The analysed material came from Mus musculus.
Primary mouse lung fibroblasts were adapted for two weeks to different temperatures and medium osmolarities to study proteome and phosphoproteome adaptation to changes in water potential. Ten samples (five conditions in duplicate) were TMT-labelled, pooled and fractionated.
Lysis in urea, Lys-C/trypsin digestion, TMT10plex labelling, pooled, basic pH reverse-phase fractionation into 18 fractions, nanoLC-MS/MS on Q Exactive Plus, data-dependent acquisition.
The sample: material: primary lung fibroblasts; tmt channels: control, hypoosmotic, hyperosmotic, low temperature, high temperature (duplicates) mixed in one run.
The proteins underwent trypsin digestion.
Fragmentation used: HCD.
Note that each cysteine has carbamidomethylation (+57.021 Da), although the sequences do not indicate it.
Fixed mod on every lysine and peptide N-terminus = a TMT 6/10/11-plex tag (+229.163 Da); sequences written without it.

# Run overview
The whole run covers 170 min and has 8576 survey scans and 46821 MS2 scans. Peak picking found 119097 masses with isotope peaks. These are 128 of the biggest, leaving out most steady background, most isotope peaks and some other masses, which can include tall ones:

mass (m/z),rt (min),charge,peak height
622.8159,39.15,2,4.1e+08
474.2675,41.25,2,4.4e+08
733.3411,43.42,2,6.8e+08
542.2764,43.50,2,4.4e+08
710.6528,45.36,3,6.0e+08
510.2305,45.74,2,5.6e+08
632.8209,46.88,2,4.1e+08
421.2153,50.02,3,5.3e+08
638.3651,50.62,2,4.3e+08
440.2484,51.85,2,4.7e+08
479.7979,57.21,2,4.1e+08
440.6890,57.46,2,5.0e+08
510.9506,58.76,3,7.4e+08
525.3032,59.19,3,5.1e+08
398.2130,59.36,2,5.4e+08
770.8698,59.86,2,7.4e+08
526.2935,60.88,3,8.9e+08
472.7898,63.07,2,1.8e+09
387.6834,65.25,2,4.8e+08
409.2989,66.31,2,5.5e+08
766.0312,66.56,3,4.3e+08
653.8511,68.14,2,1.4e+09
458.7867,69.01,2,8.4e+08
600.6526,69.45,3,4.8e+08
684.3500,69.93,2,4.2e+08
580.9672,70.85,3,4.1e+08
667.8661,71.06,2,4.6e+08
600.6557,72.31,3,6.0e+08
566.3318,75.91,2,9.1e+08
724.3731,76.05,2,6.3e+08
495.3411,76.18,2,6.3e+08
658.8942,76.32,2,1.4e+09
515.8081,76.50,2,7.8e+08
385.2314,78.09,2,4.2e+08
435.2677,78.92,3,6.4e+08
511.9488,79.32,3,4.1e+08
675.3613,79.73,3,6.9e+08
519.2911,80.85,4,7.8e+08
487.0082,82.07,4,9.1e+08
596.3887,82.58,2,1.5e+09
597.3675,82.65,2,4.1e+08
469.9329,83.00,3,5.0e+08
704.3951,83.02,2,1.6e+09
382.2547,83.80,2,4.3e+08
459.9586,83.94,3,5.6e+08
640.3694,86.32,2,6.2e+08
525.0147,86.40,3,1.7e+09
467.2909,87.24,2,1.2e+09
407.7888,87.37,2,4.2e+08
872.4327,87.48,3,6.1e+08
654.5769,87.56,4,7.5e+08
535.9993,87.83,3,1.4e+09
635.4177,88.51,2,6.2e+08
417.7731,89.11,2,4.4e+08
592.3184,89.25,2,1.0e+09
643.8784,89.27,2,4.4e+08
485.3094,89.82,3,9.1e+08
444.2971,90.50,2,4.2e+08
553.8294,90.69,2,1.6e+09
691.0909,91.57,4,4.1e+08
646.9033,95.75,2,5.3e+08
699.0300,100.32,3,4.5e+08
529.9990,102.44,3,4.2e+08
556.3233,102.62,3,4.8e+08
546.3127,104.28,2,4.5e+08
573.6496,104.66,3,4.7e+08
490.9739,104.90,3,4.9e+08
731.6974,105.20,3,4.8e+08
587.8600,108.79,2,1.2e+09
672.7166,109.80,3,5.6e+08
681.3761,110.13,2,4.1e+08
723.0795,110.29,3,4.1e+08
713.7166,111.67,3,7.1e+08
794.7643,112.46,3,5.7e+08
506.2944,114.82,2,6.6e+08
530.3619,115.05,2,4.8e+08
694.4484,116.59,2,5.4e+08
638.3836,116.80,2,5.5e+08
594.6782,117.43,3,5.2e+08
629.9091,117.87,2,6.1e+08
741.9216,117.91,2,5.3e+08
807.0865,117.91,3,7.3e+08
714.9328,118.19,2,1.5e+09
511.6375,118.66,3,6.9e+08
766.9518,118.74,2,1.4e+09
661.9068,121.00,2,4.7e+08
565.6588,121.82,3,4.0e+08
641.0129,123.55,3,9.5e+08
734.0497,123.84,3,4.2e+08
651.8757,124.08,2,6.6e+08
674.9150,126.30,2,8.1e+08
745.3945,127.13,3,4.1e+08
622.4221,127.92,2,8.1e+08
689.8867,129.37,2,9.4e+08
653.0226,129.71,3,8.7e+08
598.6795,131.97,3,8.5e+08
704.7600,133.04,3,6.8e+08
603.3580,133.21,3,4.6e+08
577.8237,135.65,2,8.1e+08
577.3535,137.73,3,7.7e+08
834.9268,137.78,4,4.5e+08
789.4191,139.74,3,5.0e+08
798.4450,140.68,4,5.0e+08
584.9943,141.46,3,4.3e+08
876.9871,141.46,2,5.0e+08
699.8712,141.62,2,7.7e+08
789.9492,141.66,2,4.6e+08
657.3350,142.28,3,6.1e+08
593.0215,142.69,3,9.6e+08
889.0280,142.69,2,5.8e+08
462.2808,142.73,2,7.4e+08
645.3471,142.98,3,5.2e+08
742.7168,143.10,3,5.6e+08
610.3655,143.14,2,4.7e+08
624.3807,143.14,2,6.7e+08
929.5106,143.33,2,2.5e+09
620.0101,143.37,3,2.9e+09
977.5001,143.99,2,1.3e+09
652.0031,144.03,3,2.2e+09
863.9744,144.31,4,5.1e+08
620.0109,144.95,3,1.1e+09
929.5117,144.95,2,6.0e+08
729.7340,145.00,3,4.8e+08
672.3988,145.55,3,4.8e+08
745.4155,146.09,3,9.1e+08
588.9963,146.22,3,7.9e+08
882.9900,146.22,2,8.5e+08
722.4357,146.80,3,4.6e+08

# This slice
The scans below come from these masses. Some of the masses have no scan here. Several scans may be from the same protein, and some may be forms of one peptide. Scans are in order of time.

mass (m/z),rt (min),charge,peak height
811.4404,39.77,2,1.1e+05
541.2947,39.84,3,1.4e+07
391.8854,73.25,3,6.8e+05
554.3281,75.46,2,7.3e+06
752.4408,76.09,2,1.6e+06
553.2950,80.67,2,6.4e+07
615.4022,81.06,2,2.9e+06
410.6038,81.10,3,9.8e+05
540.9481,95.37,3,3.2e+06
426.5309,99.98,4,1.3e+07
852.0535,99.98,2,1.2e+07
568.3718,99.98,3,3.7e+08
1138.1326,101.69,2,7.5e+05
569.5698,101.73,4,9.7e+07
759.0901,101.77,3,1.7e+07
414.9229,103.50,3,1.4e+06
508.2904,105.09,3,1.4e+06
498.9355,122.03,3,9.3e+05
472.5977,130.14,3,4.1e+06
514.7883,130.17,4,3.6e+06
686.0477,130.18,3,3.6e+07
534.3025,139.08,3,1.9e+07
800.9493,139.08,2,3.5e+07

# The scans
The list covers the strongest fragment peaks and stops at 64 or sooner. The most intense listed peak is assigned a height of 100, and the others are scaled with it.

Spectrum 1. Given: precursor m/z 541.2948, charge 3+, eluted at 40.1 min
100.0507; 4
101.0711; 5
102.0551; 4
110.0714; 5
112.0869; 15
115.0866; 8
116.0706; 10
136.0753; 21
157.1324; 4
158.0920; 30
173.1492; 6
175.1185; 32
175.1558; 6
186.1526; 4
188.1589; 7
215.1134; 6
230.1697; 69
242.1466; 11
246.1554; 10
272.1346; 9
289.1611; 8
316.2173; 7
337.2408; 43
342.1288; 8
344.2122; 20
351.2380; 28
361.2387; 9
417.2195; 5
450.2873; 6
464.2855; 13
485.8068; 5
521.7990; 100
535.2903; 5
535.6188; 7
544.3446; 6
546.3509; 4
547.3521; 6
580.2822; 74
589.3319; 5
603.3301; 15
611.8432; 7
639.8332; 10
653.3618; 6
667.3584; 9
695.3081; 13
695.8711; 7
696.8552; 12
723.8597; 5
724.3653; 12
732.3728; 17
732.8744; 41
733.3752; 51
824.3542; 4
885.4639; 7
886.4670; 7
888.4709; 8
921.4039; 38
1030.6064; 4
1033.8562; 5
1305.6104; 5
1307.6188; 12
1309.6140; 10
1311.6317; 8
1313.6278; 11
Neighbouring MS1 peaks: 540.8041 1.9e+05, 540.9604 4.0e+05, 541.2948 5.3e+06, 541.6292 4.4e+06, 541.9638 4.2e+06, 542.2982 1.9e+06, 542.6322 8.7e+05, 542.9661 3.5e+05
Peptide: NKPEDYQGGR
Assignment confidence: 99%
Protein: Protein disulfide-isomerase A6 (Pdia6, Q922R8)
Ion assignments:
521.7990: b5++
580.2822: y5
230.1697: whole tag
921.4039: y8
175.1185: y1
158.0920: y1-NH3
351.2380: b2++
136.0753: imm Y
344.2122: b1
603.3301: b6++
112.0869: imm R-NH3
464.2855: b4++
695.3081: y6
639.8332: y9++
667.3584: b7++
272.1346: y3-NH3
342.1288: internal-PED
289.1611: y3
316.2173: a1
695.8711: b8++
535.6188: p-NH3+++
215.1134: y2-NH3
535.2903: p-H2O+++
101.0711: imm Q
417.2195: y4
824.3542: y7
102.0551: imm E

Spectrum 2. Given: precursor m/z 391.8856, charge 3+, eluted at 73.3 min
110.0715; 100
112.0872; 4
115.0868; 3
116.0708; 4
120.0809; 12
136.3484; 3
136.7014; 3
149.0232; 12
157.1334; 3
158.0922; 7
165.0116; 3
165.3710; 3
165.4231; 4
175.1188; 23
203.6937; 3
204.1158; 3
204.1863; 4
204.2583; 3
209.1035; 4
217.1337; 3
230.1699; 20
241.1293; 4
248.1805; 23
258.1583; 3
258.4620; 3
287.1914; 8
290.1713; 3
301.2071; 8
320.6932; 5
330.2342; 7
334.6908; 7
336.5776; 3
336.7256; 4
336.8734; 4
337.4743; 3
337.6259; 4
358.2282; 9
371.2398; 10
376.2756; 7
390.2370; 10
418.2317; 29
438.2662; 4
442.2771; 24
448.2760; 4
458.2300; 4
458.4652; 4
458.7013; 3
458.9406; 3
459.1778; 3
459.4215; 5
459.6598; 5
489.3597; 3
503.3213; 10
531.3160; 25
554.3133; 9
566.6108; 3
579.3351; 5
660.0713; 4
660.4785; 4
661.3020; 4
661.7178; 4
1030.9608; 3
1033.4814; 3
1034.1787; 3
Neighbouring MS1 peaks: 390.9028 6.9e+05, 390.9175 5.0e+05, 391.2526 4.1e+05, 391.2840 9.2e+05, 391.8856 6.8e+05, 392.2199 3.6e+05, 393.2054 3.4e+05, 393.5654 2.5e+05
Peptide: GMLHALM(ox)R
Assignment confidence: 95%
Protein: Kidney mitochondrial carrier protein 1 (Slc25a30, Q9CR58)
Ion assignments:
110.0715: imm H
418.2317: b2
531.3160: b3
442.2771: y4-CH4SO
175.1188: y1
230.1699: whole tag
390.2370: a2
503.3213: a3
371.2398: y3-CH4SO
287.1914: b1
334.6908: b4++
158.0922: y1-NH3
579.3351: y5-CH4SO
209.1035: internal-HA
112.0872: imm R-NH3
258.1583: y2-CH4SO

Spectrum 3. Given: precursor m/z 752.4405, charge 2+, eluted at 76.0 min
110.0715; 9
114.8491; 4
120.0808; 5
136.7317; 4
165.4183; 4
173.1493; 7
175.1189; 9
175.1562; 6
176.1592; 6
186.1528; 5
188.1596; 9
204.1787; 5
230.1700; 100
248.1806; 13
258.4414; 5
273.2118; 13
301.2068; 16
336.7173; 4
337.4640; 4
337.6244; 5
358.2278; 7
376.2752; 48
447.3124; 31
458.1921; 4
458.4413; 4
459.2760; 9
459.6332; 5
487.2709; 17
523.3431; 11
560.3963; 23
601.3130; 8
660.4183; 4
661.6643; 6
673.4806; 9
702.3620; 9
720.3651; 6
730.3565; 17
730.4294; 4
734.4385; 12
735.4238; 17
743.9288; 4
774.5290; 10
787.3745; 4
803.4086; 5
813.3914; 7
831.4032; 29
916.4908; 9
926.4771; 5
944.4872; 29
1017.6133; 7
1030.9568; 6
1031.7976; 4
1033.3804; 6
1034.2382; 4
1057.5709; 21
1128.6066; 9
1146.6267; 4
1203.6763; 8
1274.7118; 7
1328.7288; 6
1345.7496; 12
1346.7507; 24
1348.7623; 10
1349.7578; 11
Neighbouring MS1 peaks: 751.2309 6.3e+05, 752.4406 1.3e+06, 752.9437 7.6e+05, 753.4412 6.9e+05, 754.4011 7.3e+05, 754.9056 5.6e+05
Peptide: AGENETIIAK
Assignment confidence: 99%
Protein: U6 snRNA (guanine-N(2))-methyltransferase THUMPD2 (Thumpd2, Q9CZB3)
Ion assignments:
230.1700: whole tag
376.2752: y1
447.3124: y2
831.4032: b6
944.4872: b7
560.3963: y3
1057.5709: b8
487.2709: b3
730.3565: b5
301.2068: b1
273.2118: a1
774.5290: y5
673.4806: y4
702.3620: a5
1128.6066: b9
459.2760: a3
916.4908: a7
1203.6763: y9
601.3130: b4
358.2278: b2
813.3914: b6-H2O
1017.6133: y7
926.4771: b7-H2O
803.4086: a6
743.9288: p-NH3++

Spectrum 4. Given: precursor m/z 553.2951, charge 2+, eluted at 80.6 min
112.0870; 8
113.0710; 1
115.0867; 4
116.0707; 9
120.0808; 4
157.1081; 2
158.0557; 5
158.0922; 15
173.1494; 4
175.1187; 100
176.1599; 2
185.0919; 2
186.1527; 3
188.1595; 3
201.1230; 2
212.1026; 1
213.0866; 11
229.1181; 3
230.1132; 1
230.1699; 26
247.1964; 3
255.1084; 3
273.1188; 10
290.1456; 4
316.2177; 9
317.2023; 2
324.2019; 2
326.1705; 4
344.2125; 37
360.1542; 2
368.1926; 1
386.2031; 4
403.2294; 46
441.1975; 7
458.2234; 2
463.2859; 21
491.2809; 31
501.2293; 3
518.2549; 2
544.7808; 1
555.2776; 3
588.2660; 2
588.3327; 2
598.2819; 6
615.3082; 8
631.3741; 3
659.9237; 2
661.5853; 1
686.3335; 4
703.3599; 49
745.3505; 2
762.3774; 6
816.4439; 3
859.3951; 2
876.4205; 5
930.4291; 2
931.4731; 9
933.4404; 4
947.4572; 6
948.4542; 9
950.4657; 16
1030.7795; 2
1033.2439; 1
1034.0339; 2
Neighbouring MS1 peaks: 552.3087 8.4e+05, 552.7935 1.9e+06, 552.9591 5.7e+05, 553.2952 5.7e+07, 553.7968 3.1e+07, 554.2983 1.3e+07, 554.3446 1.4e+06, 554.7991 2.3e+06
Peptide: NFPDLDR
Assignment confidence: 99%
Protein: Carboxypeptidase E (Cpe, Q00493)
Ion assignments:
175.1187: y1
703.3599: b4
403.2294: y3
344.2125: b1
491.2809: b2
230.1699: whole tag
463.2859: a2
158.0922: y1-NH3
213.0866: internal-PD
273.1188: y2-NH3
316.2177: a1
931.4731: b6
112.0870: imm R-NH3
615.3082: y5
441.1975: internal-PDLD
762.3774: y6
598.2819: y5-NH3
686.3335: b4-NH3
386.2031: y3-NH3
120.0808: imm F
326.1705: internal-PDL
290.1456: y2
229.1181: internal-DL
501.2293: y4-NH3
816.4439: b5
518.2549: y4
360.1542: internal-FPD
588.3327: b3
745.3505: y6-NH3
157.1081: y1-H2O
201.1230: internal-DL-CO
185.0919: internal-PD-CO
544.7808: p-NH3++

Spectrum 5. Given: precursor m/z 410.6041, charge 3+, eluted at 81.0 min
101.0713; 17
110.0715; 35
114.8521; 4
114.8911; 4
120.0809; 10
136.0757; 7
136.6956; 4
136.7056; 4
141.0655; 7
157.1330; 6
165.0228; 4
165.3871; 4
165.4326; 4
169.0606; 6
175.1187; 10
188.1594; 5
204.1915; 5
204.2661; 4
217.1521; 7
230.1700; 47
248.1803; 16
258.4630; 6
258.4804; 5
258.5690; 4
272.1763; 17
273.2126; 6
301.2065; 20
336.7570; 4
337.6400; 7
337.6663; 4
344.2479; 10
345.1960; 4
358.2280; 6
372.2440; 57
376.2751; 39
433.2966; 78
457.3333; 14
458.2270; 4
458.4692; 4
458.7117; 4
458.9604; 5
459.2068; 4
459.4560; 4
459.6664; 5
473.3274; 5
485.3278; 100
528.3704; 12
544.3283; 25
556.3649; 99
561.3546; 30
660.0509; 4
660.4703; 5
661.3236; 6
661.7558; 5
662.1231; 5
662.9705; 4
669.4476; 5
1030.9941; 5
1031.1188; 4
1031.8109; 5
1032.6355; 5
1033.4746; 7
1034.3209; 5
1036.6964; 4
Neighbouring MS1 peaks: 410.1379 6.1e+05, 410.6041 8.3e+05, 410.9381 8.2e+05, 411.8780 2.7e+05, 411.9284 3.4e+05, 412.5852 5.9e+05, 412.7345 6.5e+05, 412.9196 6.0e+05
Peptide: AALAIQGK
Assignment confidence: 99%
Protein: Purkinje cell protein 4-like protein 1 (Pcp4l1, Q6W8Q3)
Ion assignments:
485.3278: b3
556.3649: b4
433.2966: y2
372.2440: b2
230.1700: whole tag
376.2751: y1
561.3546: y3
544.3283: y3-NH3
301.2065: b1
101.0713: imm Q
457.3333: a3
528.3704: a4
344.2479: a2
217.1521: y2++
273.2126: a1
669.4476: b5

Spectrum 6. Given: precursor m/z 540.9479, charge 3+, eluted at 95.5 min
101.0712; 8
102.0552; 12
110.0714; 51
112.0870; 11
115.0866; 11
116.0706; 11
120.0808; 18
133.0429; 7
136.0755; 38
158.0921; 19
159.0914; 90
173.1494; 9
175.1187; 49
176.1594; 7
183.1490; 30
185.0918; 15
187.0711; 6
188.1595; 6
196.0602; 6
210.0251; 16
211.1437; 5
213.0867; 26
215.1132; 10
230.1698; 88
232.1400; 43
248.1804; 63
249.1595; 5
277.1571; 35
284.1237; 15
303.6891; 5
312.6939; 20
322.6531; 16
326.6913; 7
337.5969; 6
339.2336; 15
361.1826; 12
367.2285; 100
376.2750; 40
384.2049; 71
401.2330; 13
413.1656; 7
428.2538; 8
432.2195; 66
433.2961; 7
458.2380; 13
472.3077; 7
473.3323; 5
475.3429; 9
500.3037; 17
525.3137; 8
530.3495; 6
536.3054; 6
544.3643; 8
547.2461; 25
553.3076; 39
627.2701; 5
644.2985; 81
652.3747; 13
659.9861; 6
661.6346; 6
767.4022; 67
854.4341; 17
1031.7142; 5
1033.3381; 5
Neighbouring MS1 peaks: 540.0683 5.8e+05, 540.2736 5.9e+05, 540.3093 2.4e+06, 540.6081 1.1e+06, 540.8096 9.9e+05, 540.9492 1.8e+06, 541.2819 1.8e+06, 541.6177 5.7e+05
Peptide: HWVDPLPDAEGR
Assignment confidence: 99%
Protein: ATP-dependent RNA helicase DHX8 (Dhx8, A2A4P0)
Ion assignments:
367.2285: b1
159.0914: imm W
230.1698: whole tag
644.2985: y6
384.2049: b4++
767.4022: b4
432.2195: y4
110.0714: imm H
175.1187: y1
232.1400: y2
553.3076: b2
277.1571: b2++
183.1490: internal-PL-CO
213.0867: internal-DP
547.2461: y5
158.0921: y1-NH3
854.4341: y8
322.6531: y6++
284.1237: internal-PDA
185.0918: internal-DP-CO
339.2336: a1
652.3747: b3
102.0552: imm E
361.1826: y3
112.0870: imm R-NH3
215.1132: y2-NH3
525.3137: a2
413.1656: internal-PDAE
326.6913: b3++
187.0711: internal-DA
211.1437: internal-PL
627.2701: y6-NH3

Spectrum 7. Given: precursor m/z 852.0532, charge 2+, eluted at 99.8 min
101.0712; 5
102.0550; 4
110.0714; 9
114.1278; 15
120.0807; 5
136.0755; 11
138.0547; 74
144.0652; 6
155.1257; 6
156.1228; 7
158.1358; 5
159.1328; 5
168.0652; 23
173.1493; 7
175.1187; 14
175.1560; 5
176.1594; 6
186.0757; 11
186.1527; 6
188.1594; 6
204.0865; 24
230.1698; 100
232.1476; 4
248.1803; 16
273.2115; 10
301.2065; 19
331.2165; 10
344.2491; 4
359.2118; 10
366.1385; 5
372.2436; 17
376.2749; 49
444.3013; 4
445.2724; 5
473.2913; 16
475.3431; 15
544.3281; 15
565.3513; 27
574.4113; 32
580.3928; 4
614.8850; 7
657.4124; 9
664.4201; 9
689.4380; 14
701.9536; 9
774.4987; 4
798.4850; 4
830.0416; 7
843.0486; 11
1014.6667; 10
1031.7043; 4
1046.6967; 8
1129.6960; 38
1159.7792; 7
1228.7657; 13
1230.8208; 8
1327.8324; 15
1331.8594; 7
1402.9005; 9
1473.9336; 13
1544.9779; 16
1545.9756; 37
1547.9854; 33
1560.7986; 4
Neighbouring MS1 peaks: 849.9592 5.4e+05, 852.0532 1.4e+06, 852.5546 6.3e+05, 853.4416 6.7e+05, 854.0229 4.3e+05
Peptide: AATALKDVVK
Assignment confidence: 99%
Protein: Protein disulfide-isomerase A6 (Pdia6, Q922R8)
Ion assignments:
230.1698: whole tag
376.2749: y1
1129.6960: b7
574.4113: y3
565.3513: b7++
301.2065: b1
372.2436: b2
473.2913: b3
544.3281: b4
1327.8324: b9
475.3431: y2
689.4380: y4
1228.7657: b8
843.0486: p-H2O++
1014.6667: b6
273.2115: a1
657.4124: b5
1402.9005: y9
664.4201: b9++
701.9536: y9++
1230.8208: y7
1046.6967: y5
614.8850: b8++
1331.8594: y8
1159.7792: y6
580.3928: y6++
344.2491: a2

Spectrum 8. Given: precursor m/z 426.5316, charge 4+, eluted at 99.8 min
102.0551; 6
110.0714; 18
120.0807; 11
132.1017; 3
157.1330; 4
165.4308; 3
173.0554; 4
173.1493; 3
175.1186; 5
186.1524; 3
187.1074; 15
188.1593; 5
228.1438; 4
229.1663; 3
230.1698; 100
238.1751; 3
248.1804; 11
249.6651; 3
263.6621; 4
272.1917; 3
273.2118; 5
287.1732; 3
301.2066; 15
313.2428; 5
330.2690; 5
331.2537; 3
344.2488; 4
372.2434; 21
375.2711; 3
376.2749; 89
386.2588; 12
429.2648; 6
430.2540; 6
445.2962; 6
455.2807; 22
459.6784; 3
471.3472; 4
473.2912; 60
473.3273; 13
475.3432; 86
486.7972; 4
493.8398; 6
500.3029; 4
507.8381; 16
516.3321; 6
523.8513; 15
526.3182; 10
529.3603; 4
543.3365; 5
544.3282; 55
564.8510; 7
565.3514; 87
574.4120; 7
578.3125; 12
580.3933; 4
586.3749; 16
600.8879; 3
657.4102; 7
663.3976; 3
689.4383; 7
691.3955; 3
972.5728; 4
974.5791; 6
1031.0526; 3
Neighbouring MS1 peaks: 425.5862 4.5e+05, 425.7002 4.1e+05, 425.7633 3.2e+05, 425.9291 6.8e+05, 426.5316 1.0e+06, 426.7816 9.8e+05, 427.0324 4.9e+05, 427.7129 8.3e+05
Same neutral mass as scan 7, in a different charge state and at about the same time. Shared peaks include that scan's b4, b5, b7++, y1, y2, y3, y4 and y6++.
Peptide: AATALKDVVK
Assignment confidence: 99%
Protein: Protein disulfide-isomerase A6 (Pdia6, Q922R8)
Ion assignments:
230.1698: whole tag
376.2749: y1
565.3514: b7++
475.3432: y2
473.2912: b3
544.3282: b4
455.2807: b3-H2O
372.2434: b2
507.8381: b6++
586.3749: internal-LKD
523.8513: y5++
301.2066: b1
526.3182: b4-H2O
657.4102: b5
574.4120: y3
689.4383: y4
445.2962: a3
516.3321: a4
273.2118: a1
580.3933: y6++
344.2488: a2
471.3472: internal-LK
238.1751: y2++

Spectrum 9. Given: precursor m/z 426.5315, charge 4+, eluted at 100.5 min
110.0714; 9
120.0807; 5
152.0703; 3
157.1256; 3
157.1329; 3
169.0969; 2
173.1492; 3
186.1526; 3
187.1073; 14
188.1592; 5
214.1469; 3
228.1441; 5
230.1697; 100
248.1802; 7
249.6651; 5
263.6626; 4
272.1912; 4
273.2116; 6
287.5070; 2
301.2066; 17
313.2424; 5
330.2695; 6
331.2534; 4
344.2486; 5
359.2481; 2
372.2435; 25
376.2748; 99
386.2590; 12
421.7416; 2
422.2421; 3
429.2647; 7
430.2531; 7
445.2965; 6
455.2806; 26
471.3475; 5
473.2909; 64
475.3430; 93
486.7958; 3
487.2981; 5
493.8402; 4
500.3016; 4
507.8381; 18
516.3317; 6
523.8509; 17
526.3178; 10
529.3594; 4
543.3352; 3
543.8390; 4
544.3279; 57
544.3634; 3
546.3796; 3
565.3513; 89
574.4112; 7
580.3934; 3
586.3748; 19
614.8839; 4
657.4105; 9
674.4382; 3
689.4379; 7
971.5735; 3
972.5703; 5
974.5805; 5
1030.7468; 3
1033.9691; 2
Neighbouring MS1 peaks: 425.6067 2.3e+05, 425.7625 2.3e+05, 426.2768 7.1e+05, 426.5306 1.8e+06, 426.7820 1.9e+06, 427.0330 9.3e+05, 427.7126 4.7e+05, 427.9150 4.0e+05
The same precursor as scan 8. The peaks in common include that scan's b6++, b7++, y1, y2, y3, y4, y5++ and y6++.
Peptide: AATALKDVVK
Assignment confidence: 99%
Protein: Protein disulfide-isomerase A6 (Pdia6, Q922R8)
Ion assignments:
230.1697: whole tag
376.2748: y1
475.3430: y2
565.3513: b7++
473.2909: b3
544.3279: b4
455.2806: b3-H2O
372.2435: b2
586.3748: internal-LKD
507.8381: b6++
523.8509: y5++
301.2066: b1
526.3178: b4-H2O
657.4105: b5
689.4379: y4
574.4112: y3
445.2965: a3
273.2116: a1
516.3317: a4
344.2486: a2
471.3475: internal-LK
614.8839: b8++
580.3934: y6++
359.2481: y1-NH3

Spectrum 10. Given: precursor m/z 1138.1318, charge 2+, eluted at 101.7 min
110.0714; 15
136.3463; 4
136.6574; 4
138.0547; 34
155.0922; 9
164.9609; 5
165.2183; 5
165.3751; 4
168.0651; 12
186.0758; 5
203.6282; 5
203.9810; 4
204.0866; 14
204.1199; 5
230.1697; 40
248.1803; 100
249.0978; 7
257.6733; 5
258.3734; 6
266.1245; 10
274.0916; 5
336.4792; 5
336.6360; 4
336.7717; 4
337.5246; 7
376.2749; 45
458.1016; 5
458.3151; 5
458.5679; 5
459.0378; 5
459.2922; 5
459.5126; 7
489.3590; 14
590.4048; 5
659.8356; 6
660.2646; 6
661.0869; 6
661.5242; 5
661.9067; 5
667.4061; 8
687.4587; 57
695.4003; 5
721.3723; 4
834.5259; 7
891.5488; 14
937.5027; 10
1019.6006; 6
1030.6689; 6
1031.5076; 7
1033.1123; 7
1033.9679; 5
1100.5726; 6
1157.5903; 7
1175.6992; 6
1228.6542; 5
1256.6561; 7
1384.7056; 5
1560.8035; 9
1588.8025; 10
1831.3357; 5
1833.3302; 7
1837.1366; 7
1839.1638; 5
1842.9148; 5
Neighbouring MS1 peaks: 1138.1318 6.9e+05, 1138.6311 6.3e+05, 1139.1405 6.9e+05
Peptide: HQSLGGQYGVQGFPTIK
Assignment confidence: 99%
Protein: Protein disulfide-isomerase A6 (Pdia6, Q922R8)
Ion assignments:
687.4587: y4
376.2749: y1
230.1697: whole tag
110.0714: imm H
489.3590: y2
891.5488: y6
937.5027: b7
1588.8025: b13
1560.8035: a13
667.4061: a4
1256.6561: b10
834.5259: y5
1157.5903: b9
1100.5726: b8
1175.6992: y9
1019.6006: y7
590.4048: y3
1384.7056: b11
695.4003: b4
1228.6542: a10
721.3723: b12++

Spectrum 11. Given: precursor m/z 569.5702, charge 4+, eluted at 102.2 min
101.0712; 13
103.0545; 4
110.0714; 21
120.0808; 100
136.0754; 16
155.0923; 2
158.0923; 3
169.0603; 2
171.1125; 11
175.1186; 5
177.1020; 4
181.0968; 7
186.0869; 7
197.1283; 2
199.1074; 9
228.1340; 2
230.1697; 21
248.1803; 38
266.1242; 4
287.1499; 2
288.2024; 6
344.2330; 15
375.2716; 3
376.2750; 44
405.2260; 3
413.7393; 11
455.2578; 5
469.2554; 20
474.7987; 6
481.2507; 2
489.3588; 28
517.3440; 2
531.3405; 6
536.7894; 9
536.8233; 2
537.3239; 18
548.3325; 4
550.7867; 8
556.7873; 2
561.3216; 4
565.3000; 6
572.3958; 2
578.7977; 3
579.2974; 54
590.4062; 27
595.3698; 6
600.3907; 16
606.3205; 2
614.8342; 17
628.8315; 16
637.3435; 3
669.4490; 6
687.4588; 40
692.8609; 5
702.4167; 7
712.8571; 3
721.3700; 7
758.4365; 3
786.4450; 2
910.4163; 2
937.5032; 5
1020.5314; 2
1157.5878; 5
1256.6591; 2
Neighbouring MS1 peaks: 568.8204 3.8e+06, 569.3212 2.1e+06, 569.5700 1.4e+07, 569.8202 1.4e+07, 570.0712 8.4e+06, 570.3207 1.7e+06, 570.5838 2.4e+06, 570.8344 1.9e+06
Same neutral mass as scan 10, at another charge. Shared peaks include that scan's b7, b9, b10, b12++, y1, y2, y3 and y4.
Peptide: HQSLGGQYGVQGFPTIK
Assignment confidence: 99%
Protein: Protein disulfide-isomerase A6 (Pdia6, Q922R8)
Ion assignments:
120.0808: imm F
579.2974: b9++
376.2750: y1
687.4588: y4
489.3588: y2
590.4062: y3
110.0714: imm H
230.1697: whole tag
469.2554: b7++
628.8315: b10++
136.0754: imm Y
344.2330: y4++
101.0712: imm Q
171.1125: internal-LG
199.1074: internal-PT
550.7867: b8++
181.0968: internal-PT-H2O
721.3700: b12++
186.0869: internal-GQ
669.4490: y4-H2O
692.8609: b11++
937.5032: b7
1157.5878: b9
158.0923: internal-GQ-CO
405.2260: b6++
712.8571: b12-NH3++
572.3958: y3-H2O
1256.6591: b10
228.1340: internal-VQ

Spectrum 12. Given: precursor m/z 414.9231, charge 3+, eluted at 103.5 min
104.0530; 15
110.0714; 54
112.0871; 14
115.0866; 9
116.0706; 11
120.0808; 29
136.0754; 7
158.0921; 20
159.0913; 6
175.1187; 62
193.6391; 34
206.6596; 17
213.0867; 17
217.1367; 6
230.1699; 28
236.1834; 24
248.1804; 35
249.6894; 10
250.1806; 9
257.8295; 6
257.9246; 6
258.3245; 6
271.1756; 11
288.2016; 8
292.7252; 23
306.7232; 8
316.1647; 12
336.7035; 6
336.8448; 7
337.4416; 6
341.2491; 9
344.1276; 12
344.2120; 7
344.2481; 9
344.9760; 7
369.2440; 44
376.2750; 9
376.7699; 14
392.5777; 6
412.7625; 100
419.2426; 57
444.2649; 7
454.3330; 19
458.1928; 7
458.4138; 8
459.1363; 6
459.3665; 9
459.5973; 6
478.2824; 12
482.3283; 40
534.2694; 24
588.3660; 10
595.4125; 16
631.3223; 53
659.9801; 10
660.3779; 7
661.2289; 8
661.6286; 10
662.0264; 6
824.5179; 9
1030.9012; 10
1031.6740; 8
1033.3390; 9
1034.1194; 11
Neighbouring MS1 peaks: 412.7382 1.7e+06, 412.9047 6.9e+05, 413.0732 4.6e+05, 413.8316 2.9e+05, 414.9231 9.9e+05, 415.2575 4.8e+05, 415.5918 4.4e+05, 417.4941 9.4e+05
Peptide: RLLPDMLR
Assignment confidence: 99%
Protein: Homeobox protein TGIF1 (Tgif1, P70284) (or a close relative)
Ion assignments:
412.7625: b5++
175.1187: y1
419.2426: y3
631.3223: y5
482.3283: b2-NH3
193.6391: b1++
230.1699: whole tag
534.2694: y4
158.0921: y1-NH3
213.0867: internal-PD
595.4125: b3-NH3
104.0530: imm M
112.0871: imm R-NH3
344.1276: internal-PDM
478.2824: b6++
316.1647: y5++
271.1756: y2-NH3
824.5179: b5
250.1806: b2++
306.7232: b3++
288.2016: y2

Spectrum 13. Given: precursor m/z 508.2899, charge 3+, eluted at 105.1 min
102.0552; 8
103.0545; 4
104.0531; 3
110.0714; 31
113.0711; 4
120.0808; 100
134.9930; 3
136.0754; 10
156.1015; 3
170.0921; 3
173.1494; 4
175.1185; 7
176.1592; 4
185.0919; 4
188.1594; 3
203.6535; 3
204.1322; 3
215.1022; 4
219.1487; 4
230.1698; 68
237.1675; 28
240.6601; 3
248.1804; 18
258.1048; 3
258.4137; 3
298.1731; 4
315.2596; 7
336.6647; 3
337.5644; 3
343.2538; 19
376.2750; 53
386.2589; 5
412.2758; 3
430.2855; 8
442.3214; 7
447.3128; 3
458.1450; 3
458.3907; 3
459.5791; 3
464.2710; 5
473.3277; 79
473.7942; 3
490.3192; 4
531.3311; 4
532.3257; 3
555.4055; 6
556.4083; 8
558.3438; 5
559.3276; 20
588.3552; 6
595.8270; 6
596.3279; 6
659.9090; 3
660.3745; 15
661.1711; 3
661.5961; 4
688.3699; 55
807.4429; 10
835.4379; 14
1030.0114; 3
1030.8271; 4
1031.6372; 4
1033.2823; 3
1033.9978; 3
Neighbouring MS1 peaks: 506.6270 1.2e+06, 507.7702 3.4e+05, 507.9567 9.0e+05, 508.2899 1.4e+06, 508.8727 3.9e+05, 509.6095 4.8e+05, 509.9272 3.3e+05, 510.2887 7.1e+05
Peptide: LSEEFVDPK picked at isotope +1
Assignment confidence: 99%
Protein: Vang-like protein 2 (Vangl2, Q91ZD4)
Ion assignments:
120.0808: imm F
473.3277: y2
230.1698: whole tag
688.3699: b4
376.2750: y1
237.1675: y2++
559.3276: b3
343.2538: b1
660.3745: a4
835.4379: b5
807.4429: a5
102.0552: imm E
430.2855: b2
315.2596: a1
588.3552: y3
215.1022: internal-VD
531.3311: a3
412.2758: b2-H2O

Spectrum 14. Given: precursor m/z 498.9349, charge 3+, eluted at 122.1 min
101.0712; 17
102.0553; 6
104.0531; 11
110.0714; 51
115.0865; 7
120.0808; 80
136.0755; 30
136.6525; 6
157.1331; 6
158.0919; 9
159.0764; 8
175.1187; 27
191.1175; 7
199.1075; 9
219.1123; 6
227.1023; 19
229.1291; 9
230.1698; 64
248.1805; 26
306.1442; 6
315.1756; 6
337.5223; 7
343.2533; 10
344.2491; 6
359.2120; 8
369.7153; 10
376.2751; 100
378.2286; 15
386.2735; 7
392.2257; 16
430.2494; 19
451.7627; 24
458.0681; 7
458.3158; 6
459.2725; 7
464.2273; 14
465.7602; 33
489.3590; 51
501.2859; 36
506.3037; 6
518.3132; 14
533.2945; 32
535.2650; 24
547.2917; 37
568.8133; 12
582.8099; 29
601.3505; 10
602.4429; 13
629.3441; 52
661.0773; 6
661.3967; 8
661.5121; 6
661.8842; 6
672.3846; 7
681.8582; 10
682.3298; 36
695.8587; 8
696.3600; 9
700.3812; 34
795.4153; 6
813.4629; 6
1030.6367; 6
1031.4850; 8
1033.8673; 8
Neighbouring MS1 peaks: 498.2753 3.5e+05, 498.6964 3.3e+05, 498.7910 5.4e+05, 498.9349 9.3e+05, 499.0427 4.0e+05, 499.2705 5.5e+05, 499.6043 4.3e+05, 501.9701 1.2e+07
Peptide: EAAQAIFASMAR
Assignment confidence: 99%
Protein: Vang-like protein 2 (Vangl2, Q91ZD4)
Ion assignments:
120.0808: imm F
230.1698: whole tag
629.3441: b4
682.3298: y6
501.2859: b3
700.3812: b5
175.1187: y1
535.2650: y5
430.2494: b2
101.0712: imm Q
464.2273: y4
104.0531: imm M
601.3505: a4
229.1291: y2-NH3
158.0919: y1-NH3
359.2120: b1
672.3846: a5
102.0553: imm E
306.1442: internal-FAS
795.4153: y7
813.4629: b6

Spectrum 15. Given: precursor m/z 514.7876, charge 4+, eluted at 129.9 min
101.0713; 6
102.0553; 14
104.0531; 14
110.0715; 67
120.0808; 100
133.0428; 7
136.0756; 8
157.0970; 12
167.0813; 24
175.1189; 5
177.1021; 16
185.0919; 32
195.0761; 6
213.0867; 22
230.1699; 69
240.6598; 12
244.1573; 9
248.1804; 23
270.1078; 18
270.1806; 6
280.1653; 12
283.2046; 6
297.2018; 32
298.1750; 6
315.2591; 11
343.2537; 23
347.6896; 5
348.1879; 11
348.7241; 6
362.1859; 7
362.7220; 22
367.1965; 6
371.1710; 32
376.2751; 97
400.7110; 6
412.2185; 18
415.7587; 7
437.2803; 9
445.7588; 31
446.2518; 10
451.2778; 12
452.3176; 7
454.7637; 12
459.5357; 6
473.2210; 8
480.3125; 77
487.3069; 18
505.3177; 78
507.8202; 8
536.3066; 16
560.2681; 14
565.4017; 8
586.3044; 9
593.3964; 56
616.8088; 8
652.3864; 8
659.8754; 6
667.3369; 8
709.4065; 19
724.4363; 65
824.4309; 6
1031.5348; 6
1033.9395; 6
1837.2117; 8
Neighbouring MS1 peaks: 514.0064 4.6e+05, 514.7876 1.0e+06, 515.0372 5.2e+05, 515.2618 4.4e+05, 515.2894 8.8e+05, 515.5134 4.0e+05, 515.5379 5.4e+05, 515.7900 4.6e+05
Peptide: IHIMPSLNPDGFEK
Assignment confidence: 99%
Protein: Carboxypeptidase E (Cpe, Q00493)
Ion assignments:
120.0808: imm F
376.2751: y1
505.3177: y2
480.3125: b2
230.1699: whole tag
110.0715: imm H
724.4363: b4
593.3964: b3
297.2018: b3++
185.0919: internal-PS
445.7588: b6-H2O++
167.0813: internal-PS-H2O
343.2537: b1
362.7220: b4++
213.0867: internal-PD
709.4065: y4
412.2185: internal-PSLN
487.3069: y2-H2O
270.1078: internal-PDG
104.0531: imm M
102.0553: imm E
240.6598: b2++
157.0970: internal-PS-CO
454.7637: b6++
280.1653: internal-PSL-H2O
315.2591: a1
244.1573: y2-H2O++
652.3864: y3
565.4017: a3
452.3176: a2
824.4309: y5
298.1750: internal-PSL

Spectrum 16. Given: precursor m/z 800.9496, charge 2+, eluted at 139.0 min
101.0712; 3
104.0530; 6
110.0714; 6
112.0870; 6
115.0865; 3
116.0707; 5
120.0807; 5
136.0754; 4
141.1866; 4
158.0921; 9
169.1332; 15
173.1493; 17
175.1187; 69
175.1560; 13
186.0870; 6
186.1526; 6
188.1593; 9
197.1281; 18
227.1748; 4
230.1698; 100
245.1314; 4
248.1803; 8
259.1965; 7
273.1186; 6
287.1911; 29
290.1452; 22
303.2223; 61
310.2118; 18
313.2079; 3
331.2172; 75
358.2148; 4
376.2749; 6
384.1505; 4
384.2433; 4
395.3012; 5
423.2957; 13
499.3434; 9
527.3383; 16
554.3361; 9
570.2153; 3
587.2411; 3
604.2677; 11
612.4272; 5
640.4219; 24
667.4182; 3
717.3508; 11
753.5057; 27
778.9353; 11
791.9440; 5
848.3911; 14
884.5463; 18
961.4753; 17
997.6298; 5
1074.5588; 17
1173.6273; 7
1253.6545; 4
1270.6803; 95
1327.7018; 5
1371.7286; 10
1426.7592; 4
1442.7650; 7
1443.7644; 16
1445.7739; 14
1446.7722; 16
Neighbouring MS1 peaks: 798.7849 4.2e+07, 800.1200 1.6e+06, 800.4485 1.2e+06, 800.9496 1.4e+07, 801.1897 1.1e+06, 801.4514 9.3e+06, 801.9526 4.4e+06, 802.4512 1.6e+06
Peptide: TPVLLMLGQEDR
Assignment confidence: 99%
Protein: Acylamino-acid-releasing enzyme (Apeh, Q8R146)
Ion assignments:
230.1698: whole tag
1270.6803: y11
331.2172: b1
175.1187: y1
303.2223: a1
753.5057: b5
640.4219: b4
290.1452: y2
197.1281: internal-PV
310.2118: internal-PVL
884.5463: b6
1074.5588: y9
961.4753: y8
527.3383: b3
169.1332: internal-PV-CO
848.3911: y7
423.2957: internal-PVLL
604.2677: y5
717.3508: y6
554.3361: internal-PVLLM
158.0921: y1-NH3
499.3434: a3
1173.6273: y10
112.0870: imm R-NH3
273.1186: y2-NH3
104.0530: imm M
186.0870: internal-GQ
997.6298: b7
612.4272: a4
791.9440: p-H2O++
245.1314: internal-LM
1253.6545: y11-NH3
227.1748: internal-LL
358.2148: internal-LLM
101.0712: imm Q
667.4182: internal-PVLLML
587.2411: y5-NH3

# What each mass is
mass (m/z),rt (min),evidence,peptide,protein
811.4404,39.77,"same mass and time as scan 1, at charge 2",NKPEDYQGGR,Pdia6
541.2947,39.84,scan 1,NKPEDYQGGR,Pdia6
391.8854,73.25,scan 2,GMLHALM(ox)R,Slc25a30
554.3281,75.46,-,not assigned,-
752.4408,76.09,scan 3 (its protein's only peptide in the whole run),AGENETIIAK,Thumpd2 (rests on one peptide)
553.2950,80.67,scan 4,NFPDLDR,Cpe
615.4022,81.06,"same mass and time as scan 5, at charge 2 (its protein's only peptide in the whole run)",AALAIQGK,Pcp4l1 (rests on one peptide)
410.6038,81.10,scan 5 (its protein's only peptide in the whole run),AALAIQGK,Pcp4l1 (rests on one peptide)
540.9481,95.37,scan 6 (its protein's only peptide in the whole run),HWVDPLPDAEGR,Dhx8 (rests on one peptide)
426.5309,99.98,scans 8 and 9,AATALKDVVK,Pdia6
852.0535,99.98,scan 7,AATALKDVVK,Pdia6
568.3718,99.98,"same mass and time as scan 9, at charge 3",AATALKDVVK,Pdia6
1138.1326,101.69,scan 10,HQSLGGQYGVQGFPTIK,Pdia6
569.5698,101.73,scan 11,HQSLGGQYGVQGFPTIK,Pdia6
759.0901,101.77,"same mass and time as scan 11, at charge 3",HQSLGGQYGVQGFPTIK,Pdia6
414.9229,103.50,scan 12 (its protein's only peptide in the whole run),RLLPDMLR,Tgif1 (or a close relative) (rests on one peptide)
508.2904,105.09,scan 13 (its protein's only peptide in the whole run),LSEEFVDPK picked at isotope +1,Vangl2 (rests on one peptide)
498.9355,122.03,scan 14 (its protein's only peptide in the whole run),EAAQAIFASMAR,Vangl2 (rests on one peptide)
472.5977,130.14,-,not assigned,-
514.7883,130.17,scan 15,IHIMPSLNPDGFEK,Cpe
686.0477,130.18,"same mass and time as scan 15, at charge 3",IHIMPSLNPDGFEK,Cpe
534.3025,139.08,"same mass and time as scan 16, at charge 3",TPVLLMLGQEDR,Apeh
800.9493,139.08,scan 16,TPVLLMLGQEDR,Apeh

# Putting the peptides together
- Scans 1, 7, 8, 9, 10 and 11: 3 peptides of Protein disulfide-isomerase A6 (Pdia6, Q922R8). These scans cover residues 68-77, 86-102 and 109-118 of its 440 residues.
- Scans 4 and 15: 2 peptides of Carboxypeptidase E (Cpe, Q00493). These scans cover residues 151-164 and 190-196 of its 476 residues.
- Scans 13 and 14: 2 peptides of Vang-like protein 2 (Vangl2, Q91ZD4). These scans cover residues 389-400 and 499-507 of its 521 residues.